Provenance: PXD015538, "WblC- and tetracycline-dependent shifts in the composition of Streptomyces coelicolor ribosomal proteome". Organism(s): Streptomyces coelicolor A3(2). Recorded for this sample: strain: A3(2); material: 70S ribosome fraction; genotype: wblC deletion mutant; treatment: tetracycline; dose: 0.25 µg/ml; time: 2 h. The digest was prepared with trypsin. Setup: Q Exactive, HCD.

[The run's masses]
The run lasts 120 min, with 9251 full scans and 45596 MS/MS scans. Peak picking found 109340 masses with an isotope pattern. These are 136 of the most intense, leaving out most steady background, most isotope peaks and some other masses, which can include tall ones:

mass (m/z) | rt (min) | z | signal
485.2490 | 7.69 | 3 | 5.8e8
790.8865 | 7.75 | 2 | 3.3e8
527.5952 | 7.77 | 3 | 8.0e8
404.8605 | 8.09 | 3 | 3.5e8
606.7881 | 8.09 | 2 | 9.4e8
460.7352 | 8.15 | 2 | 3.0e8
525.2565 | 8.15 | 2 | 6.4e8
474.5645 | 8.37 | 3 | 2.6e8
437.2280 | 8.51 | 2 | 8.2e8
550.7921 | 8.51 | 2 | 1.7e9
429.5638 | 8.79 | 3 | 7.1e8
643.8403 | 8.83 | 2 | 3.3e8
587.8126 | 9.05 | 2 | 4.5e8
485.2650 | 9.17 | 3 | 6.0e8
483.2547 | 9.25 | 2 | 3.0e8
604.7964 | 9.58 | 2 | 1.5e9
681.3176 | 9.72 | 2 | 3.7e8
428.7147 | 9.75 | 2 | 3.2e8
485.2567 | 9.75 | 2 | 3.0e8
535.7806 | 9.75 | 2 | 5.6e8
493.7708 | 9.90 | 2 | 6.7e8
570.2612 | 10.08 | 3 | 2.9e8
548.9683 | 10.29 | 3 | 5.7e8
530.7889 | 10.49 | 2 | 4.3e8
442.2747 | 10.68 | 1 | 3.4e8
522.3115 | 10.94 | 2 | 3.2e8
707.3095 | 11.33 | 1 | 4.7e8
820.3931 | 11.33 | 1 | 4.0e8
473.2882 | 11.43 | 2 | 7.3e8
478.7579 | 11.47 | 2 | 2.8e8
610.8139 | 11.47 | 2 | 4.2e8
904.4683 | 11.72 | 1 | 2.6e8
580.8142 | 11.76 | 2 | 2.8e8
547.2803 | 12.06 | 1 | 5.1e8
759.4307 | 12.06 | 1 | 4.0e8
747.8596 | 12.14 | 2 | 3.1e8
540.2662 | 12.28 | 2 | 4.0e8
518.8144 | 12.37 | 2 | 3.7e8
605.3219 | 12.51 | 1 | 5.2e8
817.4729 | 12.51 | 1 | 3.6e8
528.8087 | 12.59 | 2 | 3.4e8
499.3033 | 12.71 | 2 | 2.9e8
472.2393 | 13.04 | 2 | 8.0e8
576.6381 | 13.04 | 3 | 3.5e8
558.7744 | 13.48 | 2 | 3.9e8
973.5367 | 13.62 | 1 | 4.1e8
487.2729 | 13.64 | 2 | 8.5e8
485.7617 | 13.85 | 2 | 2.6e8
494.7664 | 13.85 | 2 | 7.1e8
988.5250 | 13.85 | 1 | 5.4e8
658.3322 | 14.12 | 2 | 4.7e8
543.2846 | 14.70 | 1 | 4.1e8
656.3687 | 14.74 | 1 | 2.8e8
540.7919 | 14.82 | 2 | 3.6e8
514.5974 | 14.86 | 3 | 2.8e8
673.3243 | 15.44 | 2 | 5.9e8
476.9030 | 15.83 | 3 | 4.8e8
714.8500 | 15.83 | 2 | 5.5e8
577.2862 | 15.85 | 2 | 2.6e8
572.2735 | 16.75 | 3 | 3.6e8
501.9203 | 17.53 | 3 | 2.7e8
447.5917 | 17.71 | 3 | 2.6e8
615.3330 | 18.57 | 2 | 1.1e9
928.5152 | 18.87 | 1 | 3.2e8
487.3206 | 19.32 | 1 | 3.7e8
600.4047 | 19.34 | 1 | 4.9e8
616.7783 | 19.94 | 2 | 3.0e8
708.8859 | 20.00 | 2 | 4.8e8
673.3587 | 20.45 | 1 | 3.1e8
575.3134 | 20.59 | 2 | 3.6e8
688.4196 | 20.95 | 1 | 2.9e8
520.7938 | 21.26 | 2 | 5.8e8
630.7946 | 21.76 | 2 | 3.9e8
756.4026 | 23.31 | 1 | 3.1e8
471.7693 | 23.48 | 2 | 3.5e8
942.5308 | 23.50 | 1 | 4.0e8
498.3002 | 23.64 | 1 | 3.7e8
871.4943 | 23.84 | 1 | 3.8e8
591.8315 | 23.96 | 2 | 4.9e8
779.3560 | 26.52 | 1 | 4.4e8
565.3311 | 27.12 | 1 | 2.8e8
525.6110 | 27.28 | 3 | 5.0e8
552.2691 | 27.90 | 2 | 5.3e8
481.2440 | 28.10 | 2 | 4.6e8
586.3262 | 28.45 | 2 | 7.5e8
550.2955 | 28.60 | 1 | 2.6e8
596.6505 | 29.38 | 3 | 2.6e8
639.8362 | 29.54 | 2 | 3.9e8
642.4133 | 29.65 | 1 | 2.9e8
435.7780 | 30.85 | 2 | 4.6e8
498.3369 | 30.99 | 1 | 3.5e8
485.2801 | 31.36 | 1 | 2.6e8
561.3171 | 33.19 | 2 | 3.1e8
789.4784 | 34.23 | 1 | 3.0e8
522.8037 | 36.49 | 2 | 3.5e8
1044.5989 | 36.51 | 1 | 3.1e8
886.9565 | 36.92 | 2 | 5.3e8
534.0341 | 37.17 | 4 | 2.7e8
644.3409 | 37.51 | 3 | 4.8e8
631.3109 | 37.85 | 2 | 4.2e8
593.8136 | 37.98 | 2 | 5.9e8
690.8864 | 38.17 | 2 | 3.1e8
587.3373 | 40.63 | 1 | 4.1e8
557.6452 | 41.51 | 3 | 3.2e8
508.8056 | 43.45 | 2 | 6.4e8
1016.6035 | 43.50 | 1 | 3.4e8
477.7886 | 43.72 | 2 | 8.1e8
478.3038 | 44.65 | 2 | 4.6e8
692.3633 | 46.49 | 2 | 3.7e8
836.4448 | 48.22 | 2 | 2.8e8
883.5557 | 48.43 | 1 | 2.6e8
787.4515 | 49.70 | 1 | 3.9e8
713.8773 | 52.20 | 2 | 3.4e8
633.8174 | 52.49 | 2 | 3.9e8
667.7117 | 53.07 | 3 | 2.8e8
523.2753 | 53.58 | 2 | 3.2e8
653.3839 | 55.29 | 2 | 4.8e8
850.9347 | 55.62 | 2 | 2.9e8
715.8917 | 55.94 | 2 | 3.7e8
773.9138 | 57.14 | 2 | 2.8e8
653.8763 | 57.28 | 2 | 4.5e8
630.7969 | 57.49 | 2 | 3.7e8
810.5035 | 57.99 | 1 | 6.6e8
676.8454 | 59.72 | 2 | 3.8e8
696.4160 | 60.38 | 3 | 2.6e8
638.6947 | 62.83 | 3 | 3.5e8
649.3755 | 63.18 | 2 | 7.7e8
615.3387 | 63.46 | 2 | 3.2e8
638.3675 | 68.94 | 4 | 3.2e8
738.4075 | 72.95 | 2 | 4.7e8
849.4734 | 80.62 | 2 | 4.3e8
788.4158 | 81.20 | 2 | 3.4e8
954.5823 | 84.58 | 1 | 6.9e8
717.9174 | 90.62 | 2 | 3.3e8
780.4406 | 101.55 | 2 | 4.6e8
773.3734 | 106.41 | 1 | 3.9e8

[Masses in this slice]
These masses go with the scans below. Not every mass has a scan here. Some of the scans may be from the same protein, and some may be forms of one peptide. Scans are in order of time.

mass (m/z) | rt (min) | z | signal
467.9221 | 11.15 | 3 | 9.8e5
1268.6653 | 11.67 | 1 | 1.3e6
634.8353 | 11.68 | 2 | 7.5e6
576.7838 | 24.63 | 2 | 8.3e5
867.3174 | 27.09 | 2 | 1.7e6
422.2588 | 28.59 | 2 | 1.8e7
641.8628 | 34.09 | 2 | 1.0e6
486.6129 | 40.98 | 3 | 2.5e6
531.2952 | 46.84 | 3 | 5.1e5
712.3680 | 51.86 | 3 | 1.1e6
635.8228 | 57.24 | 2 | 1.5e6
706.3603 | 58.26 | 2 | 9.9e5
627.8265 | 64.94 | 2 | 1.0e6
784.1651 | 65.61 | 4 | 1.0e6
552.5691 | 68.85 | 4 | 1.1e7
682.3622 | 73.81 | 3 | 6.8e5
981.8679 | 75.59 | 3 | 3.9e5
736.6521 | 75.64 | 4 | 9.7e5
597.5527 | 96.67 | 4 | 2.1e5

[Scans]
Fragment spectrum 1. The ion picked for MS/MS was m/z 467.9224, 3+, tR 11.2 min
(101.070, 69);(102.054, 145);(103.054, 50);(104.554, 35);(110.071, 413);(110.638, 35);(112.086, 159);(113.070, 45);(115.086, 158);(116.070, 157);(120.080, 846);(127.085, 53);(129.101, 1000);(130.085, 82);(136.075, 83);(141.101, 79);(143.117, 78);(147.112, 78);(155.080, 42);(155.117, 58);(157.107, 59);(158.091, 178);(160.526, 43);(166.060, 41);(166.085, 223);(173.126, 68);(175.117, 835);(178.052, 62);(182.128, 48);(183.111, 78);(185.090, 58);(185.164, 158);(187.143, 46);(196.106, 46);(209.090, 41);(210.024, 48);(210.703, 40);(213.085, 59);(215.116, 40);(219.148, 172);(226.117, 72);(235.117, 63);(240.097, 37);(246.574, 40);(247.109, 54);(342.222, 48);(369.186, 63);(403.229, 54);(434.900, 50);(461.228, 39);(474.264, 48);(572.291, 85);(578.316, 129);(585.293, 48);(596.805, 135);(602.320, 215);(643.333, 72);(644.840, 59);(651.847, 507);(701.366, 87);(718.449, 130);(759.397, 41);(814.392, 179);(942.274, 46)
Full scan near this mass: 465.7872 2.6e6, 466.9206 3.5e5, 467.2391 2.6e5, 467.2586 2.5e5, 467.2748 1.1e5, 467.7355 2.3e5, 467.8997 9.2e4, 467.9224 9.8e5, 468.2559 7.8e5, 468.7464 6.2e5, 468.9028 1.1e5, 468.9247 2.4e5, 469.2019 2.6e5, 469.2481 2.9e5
What each peak is:
  175.12 y1 +R
  403.23 y3 +VE
  474.26 y4 +A
  602.32 y5 +Q
  814.39 y7 +PD
  578.32 y10++ +GRK
  651.85 y11++ +F
  434.90 y11+++
  157.11 y1-H2O
  158.09 y1-NH3
  585.29 y5-NH3
  643.33 y11-NH3++
  219.15 a2
  342.22 int(GRK)
  101.07 immonium Q
  102.05 immonium E
  112.09 immonium R-NH3
  120.08 immonium F
Peptide candidates:
1. VFGRKPDQAVER: 99%
Protein: Glycine betaine transport ATP-binding protein (opuAA, Q9RJ80)

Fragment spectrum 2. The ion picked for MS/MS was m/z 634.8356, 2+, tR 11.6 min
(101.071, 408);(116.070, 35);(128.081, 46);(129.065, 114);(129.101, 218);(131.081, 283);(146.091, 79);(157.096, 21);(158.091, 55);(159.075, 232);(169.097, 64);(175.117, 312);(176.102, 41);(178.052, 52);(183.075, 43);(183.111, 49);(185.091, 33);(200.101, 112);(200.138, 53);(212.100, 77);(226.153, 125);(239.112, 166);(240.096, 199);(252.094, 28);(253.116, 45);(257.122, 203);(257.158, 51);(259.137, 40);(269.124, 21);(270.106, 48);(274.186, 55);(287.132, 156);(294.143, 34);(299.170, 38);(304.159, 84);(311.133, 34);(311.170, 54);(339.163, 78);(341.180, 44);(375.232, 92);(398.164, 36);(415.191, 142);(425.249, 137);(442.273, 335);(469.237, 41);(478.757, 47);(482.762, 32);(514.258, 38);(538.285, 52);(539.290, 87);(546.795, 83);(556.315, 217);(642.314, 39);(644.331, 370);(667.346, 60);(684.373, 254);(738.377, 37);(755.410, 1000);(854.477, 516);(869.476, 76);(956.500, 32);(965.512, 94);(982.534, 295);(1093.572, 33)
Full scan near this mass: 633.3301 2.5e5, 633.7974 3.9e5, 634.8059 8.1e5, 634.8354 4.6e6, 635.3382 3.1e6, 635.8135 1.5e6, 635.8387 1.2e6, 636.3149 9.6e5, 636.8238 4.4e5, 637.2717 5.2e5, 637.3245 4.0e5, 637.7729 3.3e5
What each peak is:
  175.12 y1 +R
  274.19 y2 +V
  442.27 y4 +PA
  556.32 y5 +N
  684.37 y6 +Q
  755.41 y7 +A
  854.48 y8 +V
  982.53 y9 +Q
  159.08 b2 +SA
  287.13 b3 +Q
  415.19 b4 +Q
  514.26 b5 +V
  158.09 y1-NH3
  257.16 y2-NH3
  425.25 y4-NH3
  539.29 y5-NH3
  667.35 y6-NH3
  738.38 y7-NH3
  965.51 y9-NH3
  1093.57 y10-NH3
  269.12 b3-H2O
  270.11 b3-NH3
  398.16 b4-NH3
  131.08 a2
  259.14 a3
  169.10 int(PA)
  200.10 int(AQ)
  212.10 int(NP)
  257.12 int(QQ)
  299.17 int(QVA)
  101.07 immonium Q
Peptide candidates:
1. SAQQVAQNPAVR: 99%
Protein: Secreted protein (SCO2461, Q9L085)

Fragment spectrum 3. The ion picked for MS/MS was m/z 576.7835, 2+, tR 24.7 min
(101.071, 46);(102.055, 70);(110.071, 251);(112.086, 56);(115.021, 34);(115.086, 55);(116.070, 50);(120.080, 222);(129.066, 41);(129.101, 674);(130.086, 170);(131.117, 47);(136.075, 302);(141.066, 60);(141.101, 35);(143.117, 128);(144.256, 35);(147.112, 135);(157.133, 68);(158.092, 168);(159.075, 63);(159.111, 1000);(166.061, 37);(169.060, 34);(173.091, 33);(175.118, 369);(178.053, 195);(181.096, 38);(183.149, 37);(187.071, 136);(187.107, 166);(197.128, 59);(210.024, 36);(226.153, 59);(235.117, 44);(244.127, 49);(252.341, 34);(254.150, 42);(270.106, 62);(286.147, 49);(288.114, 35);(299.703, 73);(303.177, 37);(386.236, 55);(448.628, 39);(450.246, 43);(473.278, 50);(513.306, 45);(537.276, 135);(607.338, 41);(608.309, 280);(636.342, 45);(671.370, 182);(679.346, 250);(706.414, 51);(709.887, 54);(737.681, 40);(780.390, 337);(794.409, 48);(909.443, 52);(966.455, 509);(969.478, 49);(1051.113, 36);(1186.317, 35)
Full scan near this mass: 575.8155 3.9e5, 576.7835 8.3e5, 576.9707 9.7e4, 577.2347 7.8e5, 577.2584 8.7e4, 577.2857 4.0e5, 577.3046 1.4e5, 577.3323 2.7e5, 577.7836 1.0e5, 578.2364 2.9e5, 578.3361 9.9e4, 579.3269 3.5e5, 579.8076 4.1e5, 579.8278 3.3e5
What each peak is:
  175.12 y1 +R
  303.18 y3 +GA
  450.25 y4 +F
  537.28 y5 +S
  608.31 y6 +A
  679.35 y7 +A
  780.39 y8 +T
  909.44 y9 +E
  966.46 y10 +G
  187.11 b2 +SV
  244.13 b3 +G
  158.09 y1-NH3
  286.15 y3-NH3
  159.11 a2
  101.07 int(GA-CO)
  129.07 int(GA)
  141.07 int(AS-H2O)
  159.08 int(AS)
  169.06 int(GE-H2O)
  173.09 int(TA)
  187.07 int(GE)
  102.06 immonium E
  112.09 immonium R-NH3
  120.08 immonium F
Peptide candidates:
1. SVGETAASFGAR: 99%
Protein: Dehydrogenase (SCO6449, Q9ZBG4)

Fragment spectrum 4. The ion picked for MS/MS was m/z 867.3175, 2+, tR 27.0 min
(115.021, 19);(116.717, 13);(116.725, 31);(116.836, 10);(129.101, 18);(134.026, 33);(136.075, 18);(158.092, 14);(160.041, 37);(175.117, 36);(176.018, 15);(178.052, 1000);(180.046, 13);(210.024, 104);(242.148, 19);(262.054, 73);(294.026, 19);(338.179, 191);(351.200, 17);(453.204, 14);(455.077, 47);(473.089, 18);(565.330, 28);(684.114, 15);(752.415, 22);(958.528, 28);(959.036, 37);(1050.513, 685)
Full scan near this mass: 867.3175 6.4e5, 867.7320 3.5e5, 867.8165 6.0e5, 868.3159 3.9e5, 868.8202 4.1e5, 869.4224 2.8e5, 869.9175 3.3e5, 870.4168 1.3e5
What each peak is: no assignments
Peptide candidates: none found

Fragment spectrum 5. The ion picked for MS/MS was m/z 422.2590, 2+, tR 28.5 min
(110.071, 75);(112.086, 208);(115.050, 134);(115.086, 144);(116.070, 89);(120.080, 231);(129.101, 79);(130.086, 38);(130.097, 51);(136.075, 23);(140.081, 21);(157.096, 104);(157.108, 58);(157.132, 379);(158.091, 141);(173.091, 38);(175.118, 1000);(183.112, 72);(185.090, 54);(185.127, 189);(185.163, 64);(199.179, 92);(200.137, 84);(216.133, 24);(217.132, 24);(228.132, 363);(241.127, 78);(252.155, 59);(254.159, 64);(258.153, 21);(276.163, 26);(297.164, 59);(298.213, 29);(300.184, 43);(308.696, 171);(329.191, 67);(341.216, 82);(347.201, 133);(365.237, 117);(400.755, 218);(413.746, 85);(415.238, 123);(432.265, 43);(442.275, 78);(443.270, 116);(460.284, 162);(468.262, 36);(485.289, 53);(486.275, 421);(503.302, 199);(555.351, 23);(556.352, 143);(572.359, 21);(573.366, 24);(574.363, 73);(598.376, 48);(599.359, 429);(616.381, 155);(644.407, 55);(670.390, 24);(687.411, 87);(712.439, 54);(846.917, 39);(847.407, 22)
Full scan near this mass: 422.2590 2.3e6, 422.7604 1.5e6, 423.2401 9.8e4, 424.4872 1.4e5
What each peak is:
  175.12 y1 +R
  432.27 y3 +TR
  503.30 y4 +A
  252.16 y4++
  616.38 y5 +L
  308.70 y5++
  365.24 y6++ +I
  115.05 b1 +(carb)-A
  228.13 b2 +I
  341.22 b3 +L
  157.11 y1-H2O
  158.09 y1-NH3
  415.24 y3-NH3
  485.29 y4-H2O
  486.28 y4-NH3
  598.38 y5-H2O
  599.36 y5-NH3
  300.18 y5-NH3++
  712.44 y6-NH3
  200.14 a2
  413.75 p-NH3++
  157.13 int(LA-CO)
  173.09 int(AT)
  185.13 int(LA)
  258.15 int(TR)
  329.19 int(ATR)
  442.28 int(LATR)
  112.09 immonium R-NH3
Peptide candidates:
1. (carb)-AILATRR: 90%
Protein: Large ribosomal subunit protein bL34 (rpmH, P27901)

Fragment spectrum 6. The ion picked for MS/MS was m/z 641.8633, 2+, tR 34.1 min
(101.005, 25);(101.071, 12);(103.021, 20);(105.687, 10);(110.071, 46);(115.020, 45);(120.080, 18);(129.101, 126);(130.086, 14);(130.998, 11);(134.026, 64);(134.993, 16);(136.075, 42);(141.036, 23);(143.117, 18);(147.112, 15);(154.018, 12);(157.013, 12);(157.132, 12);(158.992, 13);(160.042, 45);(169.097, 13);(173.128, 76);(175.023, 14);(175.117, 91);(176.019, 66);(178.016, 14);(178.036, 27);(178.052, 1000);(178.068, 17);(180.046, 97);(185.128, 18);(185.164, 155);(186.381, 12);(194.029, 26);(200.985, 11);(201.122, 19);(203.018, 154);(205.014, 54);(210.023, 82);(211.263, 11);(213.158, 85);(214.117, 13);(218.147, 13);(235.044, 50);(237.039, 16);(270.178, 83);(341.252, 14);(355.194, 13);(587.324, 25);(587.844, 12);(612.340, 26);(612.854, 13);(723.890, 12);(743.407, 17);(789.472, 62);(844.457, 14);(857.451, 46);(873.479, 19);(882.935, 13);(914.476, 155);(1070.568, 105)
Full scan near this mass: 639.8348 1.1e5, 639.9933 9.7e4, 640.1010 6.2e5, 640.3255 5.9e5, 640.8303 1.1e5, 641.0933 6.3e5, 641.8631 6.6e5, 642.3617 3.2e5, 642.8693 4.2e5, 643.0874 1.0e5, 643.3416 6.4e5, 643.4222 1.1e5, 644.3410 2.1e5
What each peak is:
  175.12 y1 +R
  587.32 y5
  743.41 y7 +GV
  857.45 y9 +GG
  914.48 y10 +G
  1070.57 y12 +GV
  213.16 b2 +VI
  270.18 b3 +G
  185.16 a2
  214.12 int(GVG)
Peptide candidates:
1. VIGVGGGGVNAINR: 99%
Protein: Cell division protein FtsZ (ftsZ, P45500)

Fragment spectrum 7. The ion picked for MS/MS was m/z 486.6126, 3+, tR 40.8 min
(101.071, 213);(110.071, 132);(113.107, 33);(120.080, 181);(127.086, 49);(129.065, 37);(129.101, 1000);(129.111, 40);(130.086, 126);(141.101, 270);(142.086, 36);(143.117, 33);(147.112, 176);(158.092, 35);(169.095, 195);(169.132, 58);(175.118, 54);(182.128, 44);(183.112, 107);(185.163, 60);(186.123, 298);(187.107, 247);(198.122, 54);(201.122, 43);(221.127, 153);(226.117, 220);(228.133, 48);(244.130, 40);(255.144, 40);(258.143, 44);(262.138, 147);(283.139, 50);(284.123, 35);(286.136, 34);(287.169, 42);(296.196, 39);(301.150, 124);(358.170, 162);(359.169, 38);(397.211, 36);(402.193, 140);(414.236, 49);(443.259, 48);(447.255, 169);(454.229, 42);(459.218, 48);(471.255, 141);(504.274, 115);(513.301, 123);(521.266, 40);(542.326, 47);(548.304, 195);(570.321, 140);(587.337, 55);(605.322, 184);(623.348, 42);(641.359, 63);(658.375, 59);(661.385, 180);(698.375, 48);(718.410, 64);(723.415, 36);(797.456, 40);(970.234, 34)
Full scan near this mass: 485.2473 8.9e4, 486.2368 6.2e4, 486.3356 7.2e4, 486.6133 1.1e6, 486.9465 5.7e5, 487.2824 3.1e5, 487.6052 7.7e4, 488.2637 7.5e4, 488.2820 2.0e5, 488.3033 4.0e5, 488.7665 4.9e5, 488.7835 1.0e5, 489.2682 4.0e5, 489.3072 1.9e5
What each peak is:
  175.12 y1 +R
  718.41 y6
  244.13 b3 +TAA
  301.15 b4 +G
  513.30 b6 +VL
  570.32 b7 +G
  158.09 y1-NH3
  226.12 b3-H2O
  283.14 b4-H2O
  542.33 a7
Peptide candidates:
1. TAAGVLGGLSLTELR: 80%
Protein: Polymerase/histidinol phosphatase N-terminal domain-containing protein (SCO0789, Q9EWR3), if the peptide is right

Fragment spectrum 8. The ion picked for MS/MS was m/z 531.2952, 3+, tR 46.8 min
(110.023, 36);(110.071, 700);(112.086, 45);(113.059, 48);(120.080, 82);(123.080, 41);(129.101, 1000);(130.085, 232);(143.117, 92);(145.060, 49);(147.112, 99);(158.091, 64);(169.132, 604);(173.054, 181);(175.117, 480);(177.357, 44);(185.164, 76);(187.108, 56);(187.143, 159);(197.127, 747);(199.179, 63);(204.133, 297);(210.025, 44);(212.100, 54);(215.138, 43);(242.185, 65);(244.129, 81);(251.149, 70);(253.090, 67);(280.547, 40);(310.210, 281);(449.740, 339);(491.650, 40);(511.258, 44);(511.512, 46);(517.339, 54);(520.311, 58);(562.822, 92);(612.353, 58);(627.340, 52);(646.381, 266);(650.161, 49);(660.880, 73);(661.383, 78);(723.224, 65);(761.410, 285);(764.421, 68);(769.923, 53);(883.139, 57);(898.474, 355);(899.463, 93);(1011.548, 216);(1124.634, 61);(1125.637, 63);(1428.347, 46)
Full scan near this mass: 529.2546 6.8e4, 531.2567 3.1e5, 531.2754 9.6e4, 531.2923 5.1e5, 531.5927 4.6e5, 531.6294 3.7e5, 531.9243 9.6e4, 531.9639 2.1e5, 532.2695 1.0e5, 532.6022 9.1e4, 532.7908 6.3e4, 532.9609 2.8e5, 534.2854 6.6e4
What each peak is:
  175.12 y1 +R
  517.34 y4 +TLK
  646.38 y5 +E
  761.41 y6 +D
  898.47 y7 +H
  449.74 y7++
  1011.55 y8 +L
  1124.63 y9 +L
  562.82 y9++
  612.35 y10++ +V
  660.88 y11++ +P
  173.05 b2 +DG
  158.09 y1-NH3
  145.06 a2
  244.13 a3
  310.21 int(PVL)
  110.07 immonium H
  112.09 immonium R-NH3
  661.38 y11++ isotope
  1125.64 y9 isotope
Peptide candidates:
1. DGVPVLLHDETLKR: 99%
Protein: GP-PDE domain-containing protein (SCO5661, O86738)

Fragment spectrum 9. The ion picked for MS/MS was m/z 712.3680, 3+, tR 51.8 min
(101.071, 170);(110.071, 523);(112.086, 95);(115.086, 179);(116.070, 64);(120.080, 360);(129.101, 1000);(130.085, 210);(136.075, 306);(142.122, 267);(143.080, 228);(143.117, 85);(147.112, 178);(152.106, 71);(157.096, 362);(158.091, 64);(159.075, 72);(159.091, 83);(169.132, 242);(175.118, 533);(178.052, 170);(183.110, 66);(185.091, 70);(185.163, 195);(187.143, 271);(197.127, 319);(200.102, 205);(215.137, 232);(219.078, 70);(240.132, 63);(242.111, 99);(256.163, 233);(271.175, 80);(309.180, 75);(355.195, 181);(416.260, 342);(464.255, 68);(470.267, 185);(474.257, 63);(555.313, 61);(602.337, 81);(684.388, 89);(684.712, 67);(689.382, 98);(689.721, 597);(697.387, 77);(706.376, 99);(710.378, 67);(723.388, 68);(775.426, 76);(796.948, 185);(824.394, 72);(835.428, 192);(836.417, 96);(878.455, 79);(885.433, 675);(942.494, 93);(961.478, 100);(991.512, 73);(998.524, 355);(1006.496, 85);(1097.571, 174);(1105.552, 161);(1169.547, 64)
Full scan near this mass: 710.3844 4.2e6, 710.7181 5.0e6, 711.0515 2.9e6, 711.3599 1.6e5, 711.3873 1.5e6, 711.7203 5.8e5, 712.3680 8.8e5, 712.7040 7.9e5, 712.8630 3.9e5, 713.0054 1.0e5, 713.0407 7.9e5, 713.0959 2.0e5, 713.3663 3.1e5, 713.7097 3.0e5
What each peak is:
  175.12 y1 +R
  416.26 y4 +GAL
  885.43 y8
  998.52 y9 +L
  215.14 b2 +LT
  158.09 y1-NH3
  271.18 y2-NH3
  197.13 b2-H2O
  355.20 b4-H2O
  187.14 a2
  706.38 p-H2O+++
  101.07 immonium Q
  110.07 immonium H
  112.09 immonium R-NH3
Peptide candidates:
1. LTSALTEAGGHVLPEQDGALR: 90%
Protein: ABC transporter ATP-binding subunit (SCO5393, Q9K4B8)

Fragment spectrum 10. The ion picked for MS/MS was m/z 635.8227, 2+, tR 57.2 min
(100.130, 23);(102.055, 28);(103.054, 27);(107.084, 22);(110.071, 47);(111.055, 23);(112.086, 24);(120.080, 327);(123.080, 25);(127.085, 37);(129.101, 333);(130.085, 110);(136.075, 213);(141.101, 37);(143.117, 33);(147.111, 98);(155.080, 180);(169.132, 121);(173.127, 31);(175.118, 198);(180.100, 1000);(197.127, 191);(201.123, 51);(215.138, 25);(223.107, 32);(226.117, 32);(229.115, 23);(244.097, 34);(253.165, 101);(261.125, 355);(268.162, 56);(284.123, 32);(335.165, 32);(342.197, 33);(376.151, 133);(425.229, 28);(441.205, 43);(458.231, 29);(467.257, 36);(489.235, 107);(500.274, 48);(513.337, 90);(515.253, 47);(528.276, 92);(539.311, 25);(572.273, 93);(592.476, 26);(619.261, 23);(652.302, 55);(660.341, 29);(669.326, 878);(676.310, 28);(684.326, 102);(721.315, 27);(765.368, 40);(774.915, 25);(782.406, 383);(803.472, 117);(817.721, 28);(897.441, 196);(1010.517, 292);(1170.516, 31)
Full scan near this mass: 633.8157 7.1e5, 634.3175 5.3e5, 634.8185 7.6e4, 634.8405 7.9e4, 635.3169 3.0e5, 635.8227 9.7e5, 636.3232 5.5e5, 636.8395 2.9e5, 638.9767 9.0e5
What each peak is:
  175.12 y1 +R
  458.23 y4 +PGE
  515.25 y5 +G
  572.27 y6 +G
  669.33 y7 +P
  335.17 y7++
  782.41 y8 +L
  897.44 y9 +D
  1010.52 y10 +L
  261.13 b2 +LM(ox)
  489.24 b4 +LD
  441.21 y4-NH3
  652.30 y7-NH3
  197.13 b2-CH4SO
  268.16 int(LPG)
  284.12 int(PGE)
  342.20 int(LDL)
  376.15 int(M(ox)LD)
  102.06 immonium E
  112.09 immonium R-NH3
Peptide candidates:
1. LM(ox)LDLPGGPGER: 99%
Protein: GP-PDE domain-containing protein (SCO5661, O86738)

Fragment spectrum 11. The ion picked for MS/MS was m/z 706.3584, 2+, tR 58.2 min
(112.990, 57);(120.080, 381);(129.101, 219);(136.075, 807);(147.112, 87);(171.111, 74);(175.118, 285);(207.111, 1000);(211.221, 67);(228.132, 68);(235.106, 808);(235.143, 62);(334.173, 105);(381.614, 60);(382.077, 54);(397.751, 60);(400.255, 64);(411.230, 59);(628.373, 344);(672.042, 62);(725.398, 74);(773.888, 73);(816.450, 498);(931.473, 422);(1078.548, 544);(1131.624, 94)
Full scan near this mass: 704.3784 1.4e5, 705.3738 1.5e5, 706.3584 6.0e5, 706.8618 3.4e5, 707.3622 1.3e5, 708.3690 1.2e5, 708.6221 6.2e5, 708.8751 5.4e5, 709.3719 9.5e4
What each peak is:
  175.12 y1 +R
  628.37 y6
  816.45 y8 +TS
  931.47 y9 +D
  1078.55 y10 +F
  235.11 b2 +AY
  334.17 b3 +V
  207.11 a2
  120.08 immonium F
  136.08 immonium Y
Peptide candidates:
1. AYVFDTSPTALAR: 99%
Protein: Dehydrogenase (SCO6449, Q9ZBG4)

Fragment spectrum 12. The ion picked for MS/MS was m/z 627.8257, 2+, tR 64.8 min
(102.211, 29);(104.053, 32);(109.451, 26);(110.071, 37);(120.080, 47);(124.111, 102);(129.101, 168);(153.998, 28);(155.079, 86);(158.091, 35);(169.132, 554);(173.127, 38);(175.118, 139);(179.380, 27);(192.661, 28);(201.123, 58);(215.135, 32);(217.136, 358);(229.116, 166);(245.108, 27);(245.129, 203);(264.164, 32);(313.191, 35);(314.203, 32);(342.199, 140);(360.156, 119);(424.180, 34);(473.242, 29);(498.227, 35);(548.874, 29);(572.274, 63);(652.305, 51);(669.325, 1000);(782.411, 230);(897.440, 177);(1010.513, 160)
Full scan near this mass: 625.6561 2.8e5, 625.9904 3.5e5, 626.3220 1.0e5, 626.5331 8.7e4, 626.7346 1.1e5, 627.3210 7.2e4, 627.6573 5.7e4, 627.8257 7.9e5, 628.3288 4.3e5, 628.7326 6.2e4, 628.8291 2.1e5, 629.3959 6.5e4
Relative to scan 10, this peptide measures about 15.99 Da lighter. The peaks in common include scan 10's y1, y6, y7, y8, y9 and y10. Shifted by that mass: that scan's b2 to 245.13, b4 to 473.24.
What each peak is:
  175.12 y1 +R
  572.27 y6
  669.33 y7 +P
  782.41 y8 +L
  897.44 y9 +D
  1010.51 y10 +L
  245.13 b2 +LM
  473.24 b4 +LD
  158.09 y1-NH3
  498.23 y5-NH3
  652.31 y7-NH3
  217.14 a2
  155.08 int(PG)
  201.12 int(LD-CO)
  229.12 int(LD)
  342.20 int(LDL)
  360.16 int(MLD)
  104.05 immonium M
Peptide candidates:
1. LMLDLPGGPGER: 99%
Protein: GP-PDE domain-containing protein (SCO5661, O86738)

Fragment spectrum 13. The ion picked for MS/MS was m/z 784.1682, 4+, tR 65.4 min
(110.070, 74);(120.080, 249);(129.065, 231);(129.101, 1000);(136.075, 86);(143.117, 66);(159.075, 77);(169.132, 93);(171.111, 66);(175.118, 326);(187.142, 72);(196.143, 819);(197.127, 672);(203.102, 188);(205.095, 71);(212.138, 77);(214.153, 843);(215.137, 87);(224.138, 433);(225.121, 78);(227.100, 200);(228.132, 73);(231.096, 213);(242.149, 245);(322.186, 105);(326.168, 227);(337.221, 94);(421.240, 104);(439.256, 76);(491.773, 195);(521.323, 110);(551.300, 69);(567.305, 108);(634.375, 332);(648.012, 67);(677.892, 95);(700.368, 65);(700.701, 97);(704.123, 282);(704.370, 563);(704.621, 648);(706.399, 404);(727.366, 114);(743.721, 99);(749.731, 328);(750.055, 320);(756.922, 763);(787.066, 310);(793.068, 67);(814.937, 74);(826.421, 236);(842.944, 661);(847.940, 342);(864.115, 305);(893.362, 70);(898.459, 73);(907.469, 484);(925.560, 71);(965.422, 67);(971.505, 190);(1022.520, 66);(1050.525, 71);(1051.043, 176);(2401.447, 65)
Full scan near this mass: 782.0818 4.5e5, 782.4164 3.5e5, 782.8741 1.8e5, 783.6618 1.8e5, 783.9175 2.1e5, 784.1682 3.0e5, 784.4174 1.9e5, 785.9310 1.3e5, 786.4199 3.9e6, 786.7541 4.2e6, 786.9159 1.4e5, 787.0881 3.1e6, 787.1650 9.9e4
What each peak is: no assignments
Peptide candidates: not identified

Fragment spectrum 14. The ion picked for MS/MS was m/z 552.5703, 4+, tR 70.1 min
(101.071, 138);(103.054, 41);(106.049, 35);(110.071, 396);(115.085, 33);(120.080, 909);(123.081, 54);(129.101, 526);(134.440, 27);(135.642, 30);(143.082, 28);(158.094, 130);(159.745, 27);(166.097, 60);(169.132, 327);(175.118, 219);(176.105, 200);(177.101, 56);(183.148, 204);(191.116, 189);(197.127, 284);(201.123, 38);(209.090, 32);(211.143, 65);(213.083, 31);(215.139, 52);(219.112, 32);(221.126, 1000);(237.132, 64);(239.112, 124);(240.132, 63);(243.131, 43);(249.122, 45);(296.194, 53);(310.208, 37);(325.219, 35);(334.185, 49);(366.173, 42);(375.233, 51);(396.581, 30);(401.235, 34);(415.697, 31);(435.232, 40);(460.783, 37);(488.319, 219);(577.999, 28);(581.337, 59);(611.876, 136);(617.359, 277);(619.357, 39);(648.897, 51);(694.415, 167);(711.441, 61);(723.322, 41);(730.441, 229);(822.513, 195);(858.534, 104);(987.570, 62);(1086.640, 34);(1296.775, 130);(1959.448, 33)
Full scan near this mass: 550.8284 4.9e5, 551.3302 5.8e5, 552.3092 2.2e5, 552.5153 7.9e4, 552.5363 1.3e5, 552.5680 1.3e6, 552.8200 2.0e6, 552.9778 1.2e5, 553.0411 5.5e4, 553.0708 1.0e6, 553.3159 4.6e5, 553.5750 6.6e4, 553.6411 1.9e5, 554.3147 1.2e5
What each peak is:
  175.12 y1 +R
  987.57 y9
  1086.64 y10 +V
  215.14 b2 +LT
  617.36 b6
  730.44 b7 +L
  158.09 y1-NH3
  197.13 b2-H2O
  120.08 immonium F
Peptide candidates:
1. LTFVVGLAVGYVLGTKAGRER picked at isotope +1: 55%
Protein: Secreted protein (SCO2461, Q9L085), if the peptide is right

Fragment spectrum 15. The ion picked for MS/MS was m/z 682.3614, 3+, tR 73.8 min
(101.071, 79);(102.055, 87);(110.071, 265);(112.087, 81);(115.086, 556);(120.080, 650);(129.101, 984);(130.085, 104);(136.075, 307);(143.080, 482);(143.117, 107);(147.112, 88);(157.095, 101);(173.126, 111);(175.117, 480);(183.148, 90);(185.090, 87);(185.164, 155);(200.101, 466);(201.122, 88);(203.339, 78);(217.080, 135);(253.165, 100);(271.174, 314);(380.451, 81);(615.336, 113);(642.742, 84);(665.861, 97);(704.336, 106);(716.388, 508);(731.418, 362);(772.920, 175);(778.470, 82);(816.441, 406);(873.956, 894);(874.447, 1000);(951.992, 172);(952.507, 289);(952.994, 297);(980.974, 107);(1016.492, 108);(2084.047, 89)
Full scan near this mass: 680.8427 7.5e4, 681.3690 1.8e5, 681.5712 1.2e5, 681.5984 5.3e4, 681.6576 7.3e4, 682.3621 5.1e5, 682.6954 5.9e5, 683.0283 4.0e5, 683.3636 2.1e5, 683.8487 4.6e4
What each peak is:
  175.12 y1 +R
  731.42 y6
  615.34 y10++
  665.86 y11++ +T
  716.39 y12++ +T
  772.92 y13++ +I
  816.44 y14++ +S
  873.96 y15++ +D
  951.99 y17++ +GV
  143.08 b2 +AA
  200.10 b3 +G
  271.17 y2-NH3
  115.09 a2
  129.10 int(GV-CO)
  157.10 int(GV)
  173.13 int(SI-CO)
  201.12 int(SI)
  112.09 immonium R-NH3
Peptide candidates:
1. AAGVDSITTNRIDVLC(cam)ALR: 99%
Protein: GP-PDE domain-containing protein (SCO5661, O86738)

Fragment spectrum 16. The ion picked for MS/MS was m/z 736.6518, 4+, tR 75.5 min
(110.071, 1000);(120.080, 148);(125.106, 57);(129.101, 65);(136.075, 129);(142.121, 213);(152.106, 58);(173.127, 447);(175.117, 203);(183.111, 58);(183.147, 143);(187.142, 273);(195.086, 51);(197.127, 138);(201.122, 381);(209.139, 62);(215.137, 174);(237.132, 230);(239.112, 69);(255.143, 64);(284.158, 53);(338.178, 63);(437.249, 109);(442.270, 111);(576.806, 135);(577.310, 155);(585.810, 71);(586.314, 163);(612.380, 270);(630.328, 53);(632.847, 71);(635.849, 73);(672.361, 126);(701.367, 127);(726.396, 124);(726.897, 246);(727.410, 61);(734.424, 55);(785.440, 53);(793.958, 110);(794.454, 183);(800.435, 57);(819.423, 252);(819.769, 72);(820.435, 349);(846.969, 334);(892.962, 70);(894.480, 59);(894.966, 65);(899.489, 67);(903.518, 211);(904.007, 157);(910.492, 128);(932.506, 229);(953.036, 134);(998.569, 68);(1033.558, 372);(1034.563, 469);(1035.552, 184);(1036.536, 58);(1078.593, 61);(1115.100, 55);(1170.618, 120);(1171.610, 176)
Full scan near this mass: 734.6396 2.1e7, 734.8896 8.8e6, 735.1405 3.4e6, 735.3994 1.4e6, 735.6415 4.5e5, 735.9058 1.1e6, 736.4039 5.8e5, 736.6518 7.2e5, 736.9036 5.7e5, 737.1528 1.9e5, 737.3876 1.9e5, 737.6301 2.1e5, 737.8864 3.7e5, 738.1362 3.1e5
What each peak is:
  175.12 y1 +R
  612.38 y12++
  846.97 y16++
  903.52 y17++ +L
  953.04 y18++ +V
  1078.59 y21++ +GGH
  819.77 y24+++ +TEA
  215.14 b2 +LT
  255.14 y2-NH3
  197.13 b2-H2O
  284.16 b3-H2O
  187.14 a2
  110.07 immonium H
Peptide candidates:
1. LTSALTEAGGHVLPEQDGALRVTGLALPR picked at isotope +1: 90%
Protein: ABC transporter ATP-binding subunit (SCO5393, Q9K4B8)

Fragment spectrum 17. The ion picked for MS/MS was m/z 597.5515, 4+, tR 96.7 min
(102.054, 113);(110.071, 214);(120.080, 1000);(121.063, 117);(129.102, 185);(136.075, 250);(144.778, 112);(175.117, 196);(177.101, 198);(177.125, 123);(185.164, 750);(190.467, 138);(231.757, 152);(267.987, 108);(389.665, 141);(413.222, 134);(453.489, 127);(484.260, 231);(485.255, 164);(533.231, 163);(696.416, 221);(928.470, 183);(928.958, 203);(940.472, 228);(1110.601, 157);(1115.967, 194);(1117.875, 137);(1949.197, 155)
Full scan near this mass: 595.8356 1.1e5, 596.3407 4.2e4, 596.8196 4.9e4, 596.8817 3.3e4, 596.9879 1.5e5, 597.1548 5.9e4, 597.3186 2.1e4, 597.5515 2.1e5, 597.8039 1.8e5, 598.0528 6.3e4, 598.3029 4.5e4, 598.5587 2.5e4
What each peak is:
  175.12 y1 +R
  413.22 y3 +HT
  484.26 y4 +A
  696.42 y6 +VL
  940.47 y8 +DE
  1110.60 y10 +VA
  928.47 y16++
  185.16 a2
  102.05 immonium E
  110.07 immonium H
  120.08 immonium F
Peptide candidates:
1. VLGFDPERSFEVADEVLAHTR: 90%
Protein: Transketolase (tktB, O88019)

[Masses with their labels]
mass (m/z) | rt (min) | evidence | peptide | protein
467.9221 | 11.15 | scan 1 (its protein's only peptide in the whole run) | VFGRKPDQAVER | opuAA (rests on one peptide)
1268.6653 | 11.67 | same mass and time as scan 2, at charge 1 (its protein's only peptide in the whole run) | SAQQVAQNPAVR | Secreted protein (Q9L085) (rests on one peptide)
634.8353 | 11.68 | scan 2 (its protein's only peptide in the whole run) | SAQQVAQNPAVR | Secreted protein (Q9L085) (rests on one peptide)
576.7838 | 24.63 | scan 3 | SVGETAASFGAR | Dehydrogenase (Q9ZBG4)
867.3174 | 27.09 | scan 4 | no label | -
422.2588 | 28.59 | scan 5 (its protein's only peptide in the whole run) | (carb)-AILATRR | rpmH (rests on one peptide)
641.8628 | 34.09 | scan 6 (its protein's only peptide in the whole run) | VIGVGGGGVNAINR | ftsZ (rests on one peptide)
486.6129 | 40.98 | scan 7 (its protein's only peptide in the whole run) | TAAGVLGGLSLTELR (uncertain) | Polymerase/histidinol phosphatase N-terminal domain-containing protein (Q9EWR3), if the peptide is right (rests on one peptide)
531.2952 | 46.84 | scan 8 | DGVPVLLHDETLKR | GP-PDE domain-containing protein (O86738)
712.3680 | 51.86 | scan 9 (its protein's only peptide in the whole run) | LTSALTEAGGHVLPEQDGALR | ABC transporter ATP-binding subunit (Q9K4B8) (rests on one peptide)
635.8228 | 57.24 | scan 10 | LM(ox)LDLPGGPGER | GP-PDE domain-containing protein (O86738)
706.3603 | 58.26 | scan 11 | AYVFDTSPTALAR | Dehydrogenase (Q9ZBG4)
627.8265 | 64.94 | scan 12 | LMLDLPGGPGER | GP-PDE domain-containing protein (O86738)
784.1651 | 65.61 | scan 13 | no label | -
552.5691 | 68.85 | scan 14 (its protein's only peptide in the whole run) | LTFVVGLAVGYVLGTKAGRER picked at isotope +1 (uncertain) | Secreted protein (Q9L085), if the peptide is right (rests on one peptide)
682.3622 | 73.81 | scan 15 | AAGVDSITTNRIDVLC(cam)ALR | GP-PDE domain-containing protein (O86738)
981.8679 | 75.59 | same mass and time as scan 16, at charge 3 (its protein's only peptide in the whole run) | LTSALTEAGGHVLPEQDGALRVTGLALPR picked at isotope +1 | ABC transporter ATP-binding subunit (Q9K4B8) (rests on one peptide)
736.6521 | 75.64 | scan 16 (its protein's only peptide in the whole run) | LTSALTEAGGHVLPEQDGALRVTGLALPR picked at isotope +1 | ABC transporter ATP-binding subunit (Q9K4B8) (rests on one peptide)
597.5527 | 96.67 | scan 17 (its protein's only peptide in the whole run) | VLGFDPERSFEVADEVLAHTR | tktB (rests on one peptide)

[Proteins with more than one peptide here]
- Scans 3 and 11: 2 peptides of Dehydrogenase (SCO6449, Q9ZBG4). These scans cover residues 105-116 and 255-267 of its 472 residues.
- Scans 8, 10, 12 and 15: 3 peptides of GP-PDE domain-containing protein (SCO5661, O86738). These scans cover residues 51-64, 103-114 and 214-232 of its 241 residues.
- Scans 9 and 16: 2 peptides of ABC transporter ATP-binding subunit (SCO5393, Q9K4B8). These scans cover residues 238-266 of its 423 residues.